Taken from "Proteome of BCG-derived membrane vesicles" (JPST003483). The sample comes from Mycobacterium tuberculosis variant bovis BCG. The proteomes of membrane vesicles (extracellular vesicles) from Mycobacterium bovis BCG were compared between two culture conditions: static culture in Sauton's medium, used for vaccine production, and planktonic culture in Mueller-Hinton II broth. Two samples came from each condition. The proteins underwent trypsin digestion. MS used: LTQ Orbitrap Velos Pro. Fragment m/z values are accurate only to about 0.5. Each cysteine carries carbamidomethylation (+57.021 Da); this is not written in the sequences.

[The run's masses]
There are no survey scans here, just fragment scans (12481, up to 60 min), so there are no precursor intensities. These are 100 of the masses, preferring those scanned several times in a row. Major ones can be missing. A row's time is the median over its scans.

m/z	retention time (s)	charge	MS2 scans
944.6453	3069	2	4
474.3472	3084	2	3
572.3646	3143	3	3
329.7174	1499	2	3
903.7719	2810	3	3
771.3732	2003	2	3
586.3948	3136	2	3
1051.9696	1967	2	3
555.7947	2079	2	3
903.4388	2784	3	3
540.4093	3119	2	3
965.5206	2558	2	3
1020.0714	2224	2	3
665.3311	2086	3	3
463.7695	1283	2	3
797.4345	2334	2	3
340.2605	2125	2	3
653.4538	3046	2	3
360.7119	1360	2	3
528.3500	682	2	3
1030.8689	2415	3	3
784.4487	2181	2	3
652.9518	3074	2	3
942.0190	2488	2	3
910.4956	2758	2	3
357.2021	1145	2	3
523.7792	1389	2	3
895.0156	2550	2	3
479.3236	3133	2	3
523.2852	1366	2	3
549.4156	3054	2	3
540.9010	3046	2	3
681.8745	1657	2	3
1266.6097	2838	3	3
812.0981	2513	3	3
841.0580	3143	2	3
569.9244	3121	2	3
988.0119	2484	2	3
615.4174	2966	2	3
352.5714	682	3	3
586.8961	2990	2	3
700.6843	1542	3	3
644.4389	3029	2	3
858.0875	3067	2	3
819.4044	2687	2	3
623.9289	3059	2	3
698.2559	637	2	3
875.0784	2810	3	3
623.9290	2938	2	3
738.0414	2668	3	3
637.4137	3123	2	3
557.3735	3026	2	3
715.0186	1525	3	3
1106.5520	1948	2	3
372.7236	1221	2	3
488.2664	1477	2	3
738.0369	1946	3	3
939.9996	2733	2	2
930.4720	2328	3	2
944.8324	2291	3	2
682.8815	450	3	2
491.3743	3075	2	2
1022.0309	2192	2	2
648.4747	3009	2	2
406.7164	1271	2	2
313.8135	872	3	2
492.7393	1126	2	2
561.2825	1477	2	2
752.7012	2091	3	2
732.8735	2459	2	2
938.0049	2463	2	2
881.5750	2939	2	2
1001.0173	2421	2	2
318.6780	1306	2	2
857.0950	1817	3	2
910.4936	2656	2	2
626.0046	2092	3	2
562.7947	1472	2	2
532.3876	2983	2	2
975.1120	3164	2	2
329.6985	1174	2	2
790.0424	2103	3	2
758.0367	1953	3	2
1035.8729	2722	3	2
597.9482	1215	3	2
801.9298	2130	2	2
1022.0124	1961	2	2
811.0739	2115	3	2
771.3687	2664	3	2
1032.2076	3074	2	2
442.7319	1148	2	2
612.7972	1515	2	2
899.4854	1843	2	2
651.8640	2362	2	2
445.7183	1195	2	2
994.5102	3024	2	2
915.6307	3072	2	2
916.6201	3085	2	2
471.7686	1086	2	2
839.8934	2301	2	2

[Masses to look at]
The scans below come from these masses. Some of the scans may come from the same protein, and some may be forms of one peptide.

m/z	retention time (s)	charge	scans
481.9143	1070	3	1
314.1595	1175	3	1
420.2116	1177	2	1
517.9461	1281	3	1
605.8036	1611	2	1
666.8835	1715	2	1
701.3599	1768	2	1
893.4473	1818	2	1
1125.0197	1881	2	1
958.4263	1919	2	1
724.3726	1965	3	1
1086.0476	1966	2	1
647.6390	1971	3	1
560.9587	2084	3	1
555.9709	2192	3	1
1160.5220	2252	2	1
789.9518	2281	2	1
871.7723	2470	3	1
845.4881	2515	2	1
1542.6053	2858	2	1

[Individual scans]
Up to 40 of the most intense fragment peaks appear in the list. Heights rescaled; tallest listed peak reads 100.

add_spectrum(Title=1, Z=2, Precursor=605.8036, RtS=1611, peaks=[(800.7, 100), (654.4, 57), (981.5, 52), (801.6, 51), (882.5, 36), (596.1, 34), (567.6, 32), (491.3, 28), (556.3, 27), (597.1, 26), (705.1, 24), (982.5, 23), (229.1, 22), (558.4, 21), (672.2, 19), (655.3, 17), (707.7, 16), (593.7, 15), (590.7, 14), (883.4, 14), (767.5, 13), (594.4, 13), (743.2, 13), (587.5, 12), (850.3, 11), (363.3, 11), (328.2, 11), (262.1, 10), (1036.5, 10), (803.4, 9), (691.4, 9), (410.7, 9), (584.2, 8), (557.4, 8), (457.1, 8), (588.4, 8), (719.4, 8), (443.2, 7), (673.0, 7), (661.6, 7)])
Sequences that fit:
#1 VEVDIYQTSR isolated at M+1	fairly confident
Annotation:
262.1,y2
363.3,y3
491.3,y4
654.4,y5
767.5,y6
882.5,y7
981.5,y8
229.1,b2
328.2,b3
443.2,b4
556.3,b5
719.4,b6
691.4,a6
596.1,parent-H2O++
557.4,b5 M+1
655.3,y5 M+1
883.4,y7 M+1
982.5,y8 M+1

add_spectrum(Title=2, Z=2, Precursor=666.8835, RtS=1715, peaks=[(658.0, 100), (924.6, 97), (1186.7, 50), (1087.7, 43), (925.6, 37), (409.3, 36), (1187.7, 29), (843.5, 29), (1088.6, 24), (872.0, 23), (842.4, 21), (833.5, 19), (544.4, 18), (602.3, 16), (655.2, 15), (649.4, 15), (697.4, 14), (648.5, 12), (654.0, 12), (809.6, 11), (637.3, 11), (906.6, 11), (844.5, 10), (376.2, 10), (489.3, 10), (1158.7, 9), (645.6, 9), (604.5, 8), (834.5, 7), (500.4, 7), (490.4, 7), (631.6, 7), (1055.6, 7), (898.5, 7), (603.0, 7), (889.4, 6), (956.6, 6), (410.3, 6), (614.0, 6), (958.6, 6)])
Sequences that fit:
#1 EITRPVLDYVK	confident
Annotation:
409.3,y3
637.3,y5
833.5,y7
602.3,y10++
500.4,b4
809.6,b7
924.6,b8
1087.7,b9
544.4,b9++
1186.7,b10
906.6,b8-H2O
1158.7,a10
658.0,parent-H2O++
410.3,y3 M+1
834.5,y7 M+1
925.6,b8 M+1
1088.6,b9 M+1
1187.7,b10 M+1

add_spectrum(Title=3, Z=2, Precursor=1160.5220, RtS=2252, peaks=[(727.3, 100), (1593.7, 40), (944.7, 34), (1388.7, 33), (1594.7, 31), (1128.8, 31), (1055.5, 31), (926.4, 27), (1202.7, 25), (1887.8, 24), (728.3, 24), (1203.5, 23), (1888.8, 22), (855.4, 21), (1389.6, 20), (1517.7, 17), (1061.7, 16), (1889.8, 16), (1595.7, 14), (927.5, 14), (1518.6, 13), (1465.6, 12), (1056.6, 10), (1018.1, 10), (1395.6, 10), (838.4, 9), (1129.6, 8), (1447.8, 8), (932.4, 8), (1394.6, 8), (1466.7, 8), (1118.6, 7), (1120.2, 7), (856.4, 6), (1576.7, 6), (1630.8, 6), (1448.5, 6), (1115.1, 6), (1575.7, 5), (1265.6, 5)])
Sequences that fit:
#1 VVSM(+15.99)PCLEWFEAQPYEYR	confident
Annotation:
727.3,y5
855.4,y6
926.4,y7
1055.5,y8
1202.7,y9
1388.7,y10
1517.7,y11
1630.8,y12
1887.8,y14
944.7,y14++
1018.1,y15++
1061.7,y16++
932.4,b8
1118.6,b9
1265.6,b10
1394.6,b11
1465.6,b12
1593.7,b13
838.4,y6-NH3
1447.8,b12-H2O
1575.7,b13-H2O
1576.7,b13-NH3
728.3,y5 M+1
856.4,y6 M+1
927.5,y7 M+1
1056.6,y8 M+1
1203.5,y9 M+1
1389.6,y10 M+1
1466.7,b12 M+1
1518.6,y11 M+1
1594.7,b13 M+1
1888.8,y14 M+1

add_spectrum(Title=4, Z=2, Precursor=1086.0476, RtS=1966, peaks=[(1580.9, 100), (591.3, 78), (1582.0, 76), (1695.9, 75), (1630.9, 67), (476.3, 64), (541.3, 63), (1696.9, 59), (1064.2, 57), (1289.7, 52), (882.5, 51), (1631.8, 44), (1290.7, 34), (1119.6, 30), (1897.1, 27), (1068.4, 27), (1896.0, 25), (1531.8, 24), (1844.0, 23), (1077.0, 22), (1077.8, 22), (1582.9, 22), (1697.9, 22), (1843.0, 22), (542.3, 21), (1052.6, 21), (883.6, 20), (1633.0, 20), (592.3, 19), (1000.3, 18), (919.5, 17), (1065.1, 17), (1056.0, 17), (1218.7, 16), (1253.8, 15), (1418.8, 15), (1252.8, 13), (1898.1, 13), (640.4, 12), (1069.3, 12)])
Sequences that fit:
#1 ATRPDVLEAVTVNVDDAETR	confident
Annotation:
476.3,y4
591.3,y5
919.5,y8
1119.6,y10
1218.7,y11
1289.7,y12
1418.8,y13
1531.8,y14
1630.9,y15
1843.0,y17
1000.3,y18++
541.3,b5
640.4,b6
882.5,b8
1052.6,b10
1252.8,b12
1580.9,b15
1695.9,b16
1896.0,b18
1077.0,parent-H2O++
542.3,b5 M+1
592.3,y5 M+1
883.6,b8 M+1
1290.7,y12 M+1
1582.0,b15 M+1
1631.8,y15 M+1
1696.9,b16 M+1
1844.0,y17 M+1
1897.1,b18 M+1

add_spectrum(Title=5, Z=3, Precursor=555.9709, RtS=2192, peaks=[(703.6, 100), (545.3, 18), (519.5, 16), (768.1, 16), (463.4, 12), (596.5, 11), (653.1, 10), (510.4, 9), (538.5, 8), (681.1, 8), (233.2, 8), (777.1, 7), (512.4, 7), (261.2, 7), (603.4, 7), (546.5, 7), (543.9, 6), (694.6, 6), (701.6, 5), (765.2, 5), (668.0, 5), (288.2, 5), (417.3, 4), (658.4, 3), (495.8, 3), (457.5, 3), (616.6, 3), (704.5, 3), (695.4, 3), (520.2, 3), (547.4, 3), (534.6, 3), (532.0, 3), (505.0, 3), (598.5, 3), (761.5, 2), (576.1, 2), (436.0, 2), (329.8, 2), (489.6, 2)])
Sequences that fit:
#1 LFTLDRDFIQEIR	confident
Annotation:
288.2,y2
417.3,y3
545.3,y4
658.4,y5
596.5,y9++
653.1,y10++
703.6,y11++
777.1,y12++
261.2,b2
463.4,y11-H2O+++
768.1,y12-H2O++
233.2,a2
546.5,y4 M+1

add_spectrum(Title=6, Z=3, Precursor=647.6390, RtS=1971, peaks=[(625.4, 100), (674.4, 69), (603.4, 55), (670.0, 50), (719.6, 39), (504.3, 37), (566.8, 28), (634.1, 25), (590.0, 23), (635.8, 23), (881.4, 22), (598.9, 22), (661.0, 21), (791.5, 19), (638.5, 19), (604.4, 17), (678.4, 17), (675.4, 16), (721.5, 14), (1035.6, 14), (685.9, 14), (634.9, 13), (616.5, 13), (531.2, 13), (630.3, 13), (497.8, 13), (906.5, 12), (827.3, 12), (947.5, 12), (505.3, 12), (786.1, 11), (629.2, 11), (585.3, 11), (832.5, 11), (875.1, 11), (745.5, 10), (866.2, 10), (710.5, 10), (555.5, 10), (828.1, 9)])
Sequences that fit:
#1 HPDDWTEIDSAAVDTIR	confident
Annotation:
504.3,y4
603.4,y5
674.4,y6
745.5,y7
832.5,y8
947.5,y9
531.2,y10++
881.4,b7
497.8,b8++
555.5,b9++
598.9,b10++
670.0,b12++
719.6,b13++
625.4,b11-H2O++
661.0,b12-H2O++
710.5,b13-H2O++
875.1,b16-H2O++
505.3,y4 M+1
604.4,y5 M+1
675.4,y6 M+1

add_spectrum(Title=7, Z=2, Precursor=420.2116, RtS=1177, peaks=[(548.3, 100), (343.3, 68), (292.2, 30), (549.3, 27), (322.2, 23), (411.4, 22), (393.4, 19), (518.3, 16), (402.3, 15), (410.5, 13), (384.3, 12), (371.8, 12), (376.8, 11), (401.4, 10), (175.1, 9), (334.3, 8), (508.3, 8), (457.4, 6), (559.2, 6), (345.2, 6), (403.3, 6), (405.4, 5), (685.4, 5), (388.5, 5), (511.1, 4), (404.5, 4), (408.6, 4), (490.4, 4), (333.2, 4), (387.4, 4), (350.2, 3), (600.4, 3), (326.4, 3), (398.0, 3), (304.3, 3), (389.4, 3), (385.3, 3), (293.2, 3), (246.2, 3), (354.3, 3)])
Sequences that fit:
#1 PGHPEFR	confident
Annotation:
175.1,y1
322.2,y2
548.3,y4
685.4,y5
343.3,y5++
371.8,y6++
292.2,b3
518.3,b5
304.3,y2-H2O
334.3,y5-H2O++
411.4,parent-H2O++
549.3,y4 M+1

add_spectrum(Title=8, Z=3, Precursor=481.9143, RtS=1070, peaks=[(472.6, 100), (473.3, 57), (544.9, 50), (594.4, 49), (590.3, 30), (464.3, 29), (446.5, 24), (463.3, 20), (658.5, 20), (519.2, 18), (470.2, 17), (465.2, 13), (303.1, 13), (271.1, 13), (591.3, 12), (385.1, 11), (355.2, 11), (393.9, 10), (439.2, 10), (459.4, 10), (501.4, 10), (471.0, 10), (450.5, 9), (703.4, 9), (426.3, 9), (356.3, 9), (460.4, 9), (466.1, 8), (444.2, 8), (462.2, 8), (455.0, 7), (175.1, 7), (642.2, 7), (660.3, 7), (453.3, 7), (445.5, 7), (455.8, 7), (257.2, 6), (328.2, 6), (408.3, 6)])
Sequences that fit:
#1 AGGAVSANATDTPRR	confident
Annotation:
175.1,y1
501.4,y9++
544.9,y10++
594.4,y11++
658.5,y13++
257.2,b4
328.2,a5

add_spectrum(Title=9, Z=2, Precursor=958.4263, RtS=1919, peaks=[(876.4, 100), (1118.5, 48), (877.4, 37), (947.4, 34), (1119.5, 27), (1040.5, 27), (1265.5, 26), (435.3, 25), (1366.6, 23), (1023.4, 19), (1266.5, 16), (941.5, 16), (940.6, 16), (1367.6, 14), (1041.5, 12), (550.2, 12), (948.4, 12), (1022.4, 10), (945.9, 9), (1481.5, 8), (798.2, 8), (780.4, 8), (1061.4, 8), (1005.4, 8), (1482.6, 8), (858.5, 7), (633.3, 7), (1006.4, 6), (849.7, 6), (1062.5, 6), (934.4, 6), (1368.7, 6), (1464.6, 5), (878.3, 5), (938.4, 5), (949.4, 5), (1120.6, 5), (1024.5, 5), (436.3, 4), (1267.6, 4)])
Sequences that fit:
#1 ISSDFTFGNAPNDDPYR	confident
Annotation:
435.3,y3
876.4,y7
947.4,y8
1061.4,y9
1118.5,y10
1265.5,y11
798.2,b7
1040.5,b10
1481.5,b14
780.4,b7-H2O
1022.4,b10-H2O
1023.4,b10-NH3
1464.6,b14-NH3
941.5,a9
550.2,y4 or b5
1366.6,y12 or b13
436.3,y3 M+1
877.4,y7 M+1
948.4,y8 M+1
1024.5,b10-NH3 M+1
1041.5,b10 M+1
1062.5,y9 M+1
1119.5,y10 M+1
1266.5,y11 M+1
1482.6,b14 M+1

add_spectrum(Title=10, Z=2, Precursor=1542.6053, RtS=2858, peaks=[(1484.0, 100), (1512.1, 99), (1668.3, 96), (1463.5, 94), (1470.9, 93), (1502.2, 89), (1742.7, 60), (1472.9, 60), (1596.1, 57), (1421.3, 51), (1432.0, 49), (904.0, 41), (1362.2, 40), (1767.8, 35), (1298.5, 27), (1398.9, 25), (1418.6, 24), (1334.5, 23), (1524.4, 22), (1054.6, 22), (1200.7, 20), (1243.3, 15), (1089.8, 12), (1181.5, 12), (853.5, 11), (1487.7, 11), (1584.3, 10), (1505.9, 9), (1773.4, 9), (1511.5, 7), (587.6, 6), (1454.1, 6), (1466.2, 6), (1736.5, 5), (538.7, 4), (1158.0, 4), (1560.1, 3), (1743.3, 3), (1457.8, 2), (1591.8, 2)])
Sequences that fit: none found

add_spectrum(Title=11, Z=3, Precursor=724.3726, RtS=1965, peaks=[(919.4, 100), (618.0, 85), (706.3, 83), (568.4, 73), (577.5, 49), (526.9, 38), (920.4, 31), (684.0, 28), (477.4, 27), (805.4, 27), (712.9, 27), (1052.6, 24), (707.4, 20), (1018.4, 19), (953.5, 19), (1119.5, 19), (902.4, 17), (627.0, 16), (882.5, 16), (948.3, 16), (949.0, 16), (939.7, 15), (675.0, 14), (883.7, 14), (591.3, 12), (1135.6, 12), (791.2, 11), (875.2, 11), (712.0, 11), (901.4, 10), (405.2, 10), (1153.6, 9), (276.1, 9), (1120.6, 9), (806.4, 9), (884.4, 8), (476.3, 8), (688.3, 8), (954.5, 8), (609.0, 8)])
Same neutral mass as scan 4, in a different charge state and at about the same time. The peaks in common include that scan's b8, b10, y4, y5, y8 and y10.
Sequences that fit:
#1 ATRPDVLEAVTVNVDDAETR	confident
Annotation:
276.1,y2
405.2,y3
476.3,y4
591.3,y5
706.3,y6
805.4,y7
919.4,y8
1018.4,y9
1119.5,y10
882.5,b8
953.5,b9
477.4,b9++
1052.6,b10
526.9,b10++
1153.6,b11
577.5,b11++
627.0,b12++
684.0,b13++
791.2,b15++
688.3,y6-H2O
901.4,y8-H2O
902.4,y8-NH3
1135.6,b11-H2O
568.4,b11-H2O++
618.0,b12-H2O++
675.0,b13-H2O++
939.7,b18-H2O++
707.4,y6 M+1
806.4,y7 M+1
920.4,y8 M+1
954.5,b9 M+1
1120.6,y10 M+1

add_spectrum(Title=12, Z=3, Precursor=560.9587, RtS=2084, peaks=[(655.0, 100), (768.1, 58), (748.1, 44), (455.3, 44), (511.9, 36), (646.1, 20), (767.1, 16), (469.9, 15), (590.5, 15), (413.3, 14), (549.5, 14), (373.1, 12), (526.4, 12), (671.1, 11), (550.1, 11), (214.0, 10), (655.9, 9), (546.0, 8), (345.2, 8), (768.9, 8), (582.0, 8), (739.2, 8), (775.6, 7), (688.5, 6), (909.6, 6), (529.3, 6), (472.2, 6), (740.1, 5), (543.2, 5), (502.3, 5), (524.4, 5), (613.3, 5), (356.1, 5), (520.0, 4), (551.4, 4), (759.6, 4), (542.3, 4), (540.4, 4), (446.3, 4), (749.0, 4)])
Sequences that fit:
#1 WWEQLLHNQSALR	confident
Annotation:
446.3,y4
413.3,y7++
469.9,y8++
526.4,y9++
590.5,y10++
655.0,y11++
748.1,y12++
373.1,b2
502.3,b3
646.1,y11-H2O++
613.3,b4-NH3

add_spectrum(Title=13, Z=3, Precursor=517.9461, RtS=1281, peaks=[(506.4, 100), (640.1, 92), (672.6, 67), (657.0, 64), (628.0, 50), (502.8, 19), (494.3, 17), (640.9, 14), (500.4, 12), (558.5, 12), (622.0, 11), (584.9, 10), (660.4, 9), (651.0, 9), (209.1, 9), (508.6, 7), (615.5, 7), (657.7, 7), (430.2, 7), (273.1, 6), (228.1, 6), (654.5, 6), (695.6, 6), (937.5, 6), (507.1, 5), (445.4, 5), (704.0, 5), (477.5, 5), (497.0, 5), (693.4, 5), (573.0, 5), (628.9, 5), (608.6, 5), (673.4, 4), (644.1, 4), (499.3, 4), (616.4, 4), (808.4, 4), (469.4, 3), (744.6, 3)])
Sequences that fit:
#1 AHGAALGDDEVAAVKK	confident
Annotation:
445.4,y4
615.5,y6
744.6,y7
573.0,y11++
608.6,y12++
644.1,y13++
672.6,y14++
494.3,y15+++
209.1,b2
693.4,b8
808.4,b9
937.5,b10
499.3,y5-NH3
616.4,y6 M+1

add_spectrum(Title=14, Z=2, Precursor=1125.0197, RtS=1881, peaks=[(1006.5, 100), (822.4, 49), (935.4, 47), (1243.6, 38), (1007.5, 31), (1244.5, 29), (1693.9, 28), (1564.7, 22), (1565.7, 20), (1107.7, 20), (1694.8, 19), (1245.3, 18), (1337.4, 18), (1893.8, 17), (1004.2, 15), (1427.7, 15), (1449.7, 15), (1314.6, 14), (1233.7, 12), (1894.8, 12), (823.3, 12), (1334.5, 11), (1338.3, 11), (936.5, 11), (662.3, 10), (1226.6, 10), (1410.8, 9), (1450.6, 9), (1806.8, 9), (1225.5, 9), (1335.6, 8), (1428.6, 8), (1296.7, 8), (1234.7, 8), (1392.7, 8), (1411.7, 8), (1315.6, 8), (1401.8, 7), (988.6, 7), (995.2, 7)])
Sequences that fit:
#1 NQISIEDDTNIALCEDTAAR	confident
Annotation:
662.3,y6
822.4,y7
935.4,y8
1006.5,y9
1233.7,y11
1334.5,y12
1449.7,y13
1564.7,y14
1693.9,y15
1806.8,y16
1893.8,y17
1004.2,y18++
1243.6,b11
1314.6,b12
1427.7,b13
995.2,y18-H2O++
1225.5,b11-H2O
1226.6,b11-NH3
1296.7,b12-H2O
823.3,y7 M+1
936.5,y8 M+1
1007.5,y9 M+1
1234.7,y11 M+1
1244.5,b11 M+1
1315.6,b12 M+1
1335.6,y12 M+1
1428.6,b13 M+1
1450.6,y13 M+1
1565.7,y14 M+1
1694.8,y15 M+1
1894.8,y17 M+1

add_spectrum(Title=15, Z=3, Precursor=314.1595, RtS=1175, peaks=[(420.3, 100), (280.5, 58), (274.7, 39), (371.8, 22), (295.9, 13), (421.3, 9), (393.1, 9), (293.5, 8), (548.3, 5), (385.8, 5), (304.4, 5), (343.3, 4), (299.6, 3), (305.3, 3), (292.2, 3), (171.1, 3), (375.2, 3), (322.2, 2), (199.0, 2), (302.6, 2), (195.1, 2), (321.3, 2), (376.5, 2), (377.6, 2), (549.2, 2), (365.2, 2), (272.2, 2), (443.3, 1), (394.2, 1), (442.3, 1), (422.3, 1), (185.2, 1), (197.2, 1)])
Against scan 7, this peptide measures about 101.05 Da heavier. The peaks in common include scan 7's y2, y4, y5++ and y6++. Shifted by that mass: scan 7's b3 to 393.1 (b4 here).
Sequences that fit:
#1 TPGHPEFR	confident
Annotation:
322.2,y2
548.3,y4
274.7,y4++
343.3,y5++
371.8,y6++
420.3,y7++
280.5,y7+++
199.0,b2
393.1,b4
171.1,a2
394.2,b4 M+1
549.2,y4 M+1

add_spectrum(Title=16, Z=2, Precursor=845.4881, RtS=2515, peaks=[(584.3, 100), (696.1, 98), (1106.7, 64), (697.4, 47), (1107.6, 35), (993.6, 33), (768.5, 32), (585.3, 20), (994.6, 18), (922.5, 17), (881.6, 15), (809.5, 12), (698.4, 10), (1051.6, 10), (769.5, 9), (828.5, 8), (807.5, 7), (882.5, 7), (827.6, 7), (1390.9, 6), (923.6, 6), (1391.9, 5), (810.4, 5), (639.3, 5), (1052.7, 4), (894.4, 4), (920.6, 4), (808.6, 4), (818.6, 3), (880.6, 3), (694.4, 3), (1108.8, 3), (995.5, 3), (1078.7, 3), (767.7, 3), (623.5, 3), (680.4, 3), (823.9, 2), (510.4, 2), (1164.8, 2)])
Sequences that fit:
#1 LWPELGLLALPQSPR	confident
Annotation:
584.3,y5
697.4,y6
768.5,y7
881.6,y8
994.6,y9
1051.6,y10
1164.8,y11
696.1,y13++
639.3,b5
809.5,b7
922.5,b8
993.6,b9
1106.7,b10
680.4,y6-NH3
1078.7,a10
585.3,y5 M+1
698.4,y6 M+1
769.5,y7 M+1
810.4,b7 M+1
882.5,y8 M+1
923.6,b8 M+1
995.5,y9 M+1
1052.7,y10 M+1
1107.6,b10 M+1

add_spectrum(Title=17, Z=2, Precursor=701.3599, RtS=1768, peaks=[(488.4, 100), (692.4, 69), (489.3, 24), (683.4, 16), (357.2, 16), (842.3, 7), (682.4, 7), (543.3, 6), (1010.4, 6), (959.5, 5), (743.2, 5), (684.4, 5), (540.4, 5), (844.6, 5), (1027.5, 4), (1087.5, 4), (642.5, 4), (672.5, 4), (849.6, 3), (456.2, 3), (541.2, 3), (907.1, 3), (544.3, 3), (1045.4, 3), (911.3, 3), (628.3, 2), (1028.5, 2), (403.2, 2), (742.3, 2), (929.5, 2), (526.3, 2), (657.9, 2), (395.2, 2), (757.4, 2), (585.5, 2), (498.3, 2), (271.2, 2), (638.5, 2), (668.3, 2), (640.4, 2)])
Sequences that fit:
#1 QWQDSDVSVPLK	fairly confident
Annotation:
357.2,y3
456.2,y4
543.3,y5
642.5,y6
757.4,y7
844.6,y8
959.5,y9
1087.5,y10
1045.4,b9
526.3,y5-NH3
742.3,b6-H2O
743.2,b6-NH3
842.3,b7-NH3
1027.5,b9-H2O
692.4,parent-H2O++

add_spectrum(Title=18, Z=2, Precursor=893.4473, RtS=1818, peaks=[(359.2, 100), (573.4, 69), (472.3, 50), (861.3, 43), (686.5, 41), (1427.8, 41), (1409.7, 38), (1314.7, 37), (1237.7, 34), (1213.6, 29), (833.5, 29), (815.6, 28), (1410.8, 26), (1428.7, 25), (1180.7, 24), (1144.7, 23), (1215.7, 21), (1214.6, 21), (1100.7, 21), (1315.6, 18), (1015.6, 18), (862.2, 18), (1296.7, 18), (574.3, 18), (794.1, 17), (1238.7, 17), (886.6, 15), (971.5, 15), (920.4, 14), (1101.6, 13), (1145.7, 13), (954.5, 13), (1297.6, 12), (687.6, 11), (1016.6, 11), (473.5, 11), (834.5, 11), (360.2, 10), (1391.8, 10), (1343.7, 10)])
Sequences that fit:
#1 ELAEQAEEAEITLPSR	confident
Annotation:
359.2,y3
472.3,y4
573.4,y5
686.5,y6
815.6,y7
886.6,y8
1015.6,y9
1144.7,y10
1215.7,y11
1343.7,y12
971.5,b9
1100.7,b10
1213.6,b11
1314.7,b12
1427.8,b13
954.5,b9-NH3
1296.7,b12-H2O
1409.7,b13-H2O
360.2,y3 M+1
473.5,y4 M+1
574.3,y5 M+1
687.6,y6 M+1
1016.6,y9 M+1
1101.6,b10 M+1
1145.7,y10 M+1
1214.6,b11 M+1
1315.6,b12 M+1
1428.7,b13 M+1

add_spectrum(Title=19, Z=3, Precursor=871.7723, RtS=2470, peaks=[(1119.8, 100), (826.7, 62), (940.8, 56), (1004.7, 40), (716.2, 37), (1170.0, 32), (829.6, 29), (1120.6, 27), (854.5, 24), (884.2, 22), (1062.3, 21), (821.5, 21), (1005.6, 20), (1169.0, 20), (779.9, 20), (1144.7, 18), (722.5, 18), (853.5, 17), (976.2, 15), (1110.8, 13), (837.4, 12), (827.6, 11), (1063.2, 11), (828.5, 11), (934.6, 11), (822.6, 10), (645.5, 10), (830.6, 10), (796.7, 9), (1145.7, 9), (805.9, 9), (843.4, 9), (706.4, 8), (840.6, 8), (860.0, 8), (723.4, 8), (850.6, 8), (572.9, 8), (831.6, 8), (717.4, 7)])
Sequences that fit:
#1 EFVDDGAIDPDHASPLLVSVFLEK	confident
Annotation:
722.5,y6
821.5,y7
934.6,y8
1144.7,y10
572.9,y10++
826.7,y15++
884.2,y16++
940.8,y17++
976.2,y18++
1004.7,y19++
1062.3,y20++
1119.8,y21++
1169.0,y22++
779.9,y22+++
840.6,b16++
1170.0,b22++
706.4,a7
723.4,y6 M+1
822.6,y7 M+1
1145.7,y10 M+1

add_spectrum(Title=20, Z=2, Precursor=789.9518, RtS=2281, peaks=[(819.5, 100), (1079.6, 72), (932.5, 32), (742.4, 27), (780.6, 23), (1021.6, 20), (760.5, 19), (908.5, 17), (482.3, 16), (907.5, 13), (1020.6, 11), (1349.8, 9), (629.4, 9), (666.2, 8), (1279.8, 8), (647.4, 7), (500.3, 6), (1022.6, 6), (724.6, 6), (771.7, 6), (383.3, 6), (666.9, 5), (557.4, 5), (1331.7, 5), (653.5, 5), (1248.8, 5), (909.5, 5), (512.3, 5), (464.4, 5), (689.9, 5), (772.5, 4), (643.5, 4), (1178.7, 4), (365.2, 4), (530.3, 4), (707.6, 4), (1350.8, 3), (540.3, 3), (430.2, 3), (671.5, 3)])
Sequences that fit:
#1 TVVTVFIPEYVVGR	confident
Annotation:
430.2,y4
819.5,y7
932.5,y8
1079.6,y9
540.3,y9++
1178.7,y10
1279.8,y11
689.9,y12++
500.3,b5
647.4,b6
760.5,b7
1248.8,b11
383.3,b4-H2O
482.3,b5-H2O
629.4,b6-H2O
742.4,b7-H2O

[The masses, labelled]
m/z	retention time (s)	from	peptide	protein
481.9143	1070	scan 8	AGGAVSANATDTPRR	fas
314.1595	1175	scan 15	TPGHPEFR	tkt
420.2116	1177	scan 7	PGHPEFR	tkt
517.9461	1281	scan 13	AHGAALGDDEVAAVKK	tkt
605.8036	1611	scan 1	VEVDIYQTSR isolated at M+1	Conserved exported protein of uncharacterized function (A0A045KCR7)
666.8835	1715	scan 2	EITRPVLDYVK	Putative integral membrane alanine and valine and leucine rich protein (A0A0U0RH68)
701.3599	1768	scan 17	QWQDSDVSVPLK	Putative integral membrane alanine and valine and leucine rich protein (A0A0U0RH68)
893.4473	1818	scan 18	ELAEQAEEAEITLPSR	Putative integral membrane alanine and valine and leucine rich protein (A0A0U0RH68)
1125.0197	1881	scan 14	NQISIEDDTNIALCEDTAAR	tkt
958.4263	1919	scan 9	ISSDFTFGNAPNDDPYR	Conserved exported protein of uncharacterized function (A0A045KCR7)
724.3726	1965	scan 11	ATRPDVLEAVTVNVDDAETR	Putative integral membrane alanine and valine and leucine rich protein (A0A0U0RH68)
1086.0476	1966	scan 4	ATRPDVLEAVTVNVDDAETR	Putative integral membrane alanine and valine and leucine rich protein (A0A0U0RH68)
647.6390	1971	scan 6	HPDDWTEIDSAAVDTIR	tkt
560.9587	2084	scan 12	WWEQLLHNQSALR	Putative integral membrane alanine and valine and leucine rich protein (A0A0U0RH68)
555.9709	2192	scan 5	LFTLDRDFIQEIR	fas
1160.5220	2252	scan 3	VVSM(+15.99)PCLEWFEAQPYEYR	tkt
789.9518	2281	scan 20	TVVTVFIPEYVVGR	Putative integral membrane alanine and valine and leucine rich protein (A0A0U0RH68)
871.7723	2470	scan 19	EFVDDGAIDPDHASPLLVSVFLEK	fas
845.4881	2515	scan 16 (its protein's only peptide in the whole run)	LWPELGLLALPQSPR	trmB (rests on one peptide)
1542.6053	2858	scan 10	unlabelled	-

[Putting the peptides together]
- Scans 1 and 9: 2 peptides of Conserved exported protein of uncharacterized function (A4S10_03905, A0A045KCR7). These scans cover residues 282-308 of its 352 residues.
- Scans 2, 4, 11, 12, 17, 18 and 20: 6 peptides of Putative integral membrane alanine and valine and leucine rich protein (ERS007703_02163, A0A0U0RH68). These scans cover residues 532-547, 570-589, 594-605, 613-623 and 632-658 of its 696 residues.
- Scans 3, 6, 7, 13, 14 and 15: 6 peptides of Transketolase (tkt, P9WG24). These scans cover residues 15-31, 116-123, 207-226, 282-297 and 615-632 of its 700 residues.
- Scans 5, 8 and 19: 3 peptides of Fatty acid synthase (fas, A0ABD4PYJ0). These scans cover residues 1193-1207, 1606-1618 and 2522-2545 of its 3069 residues.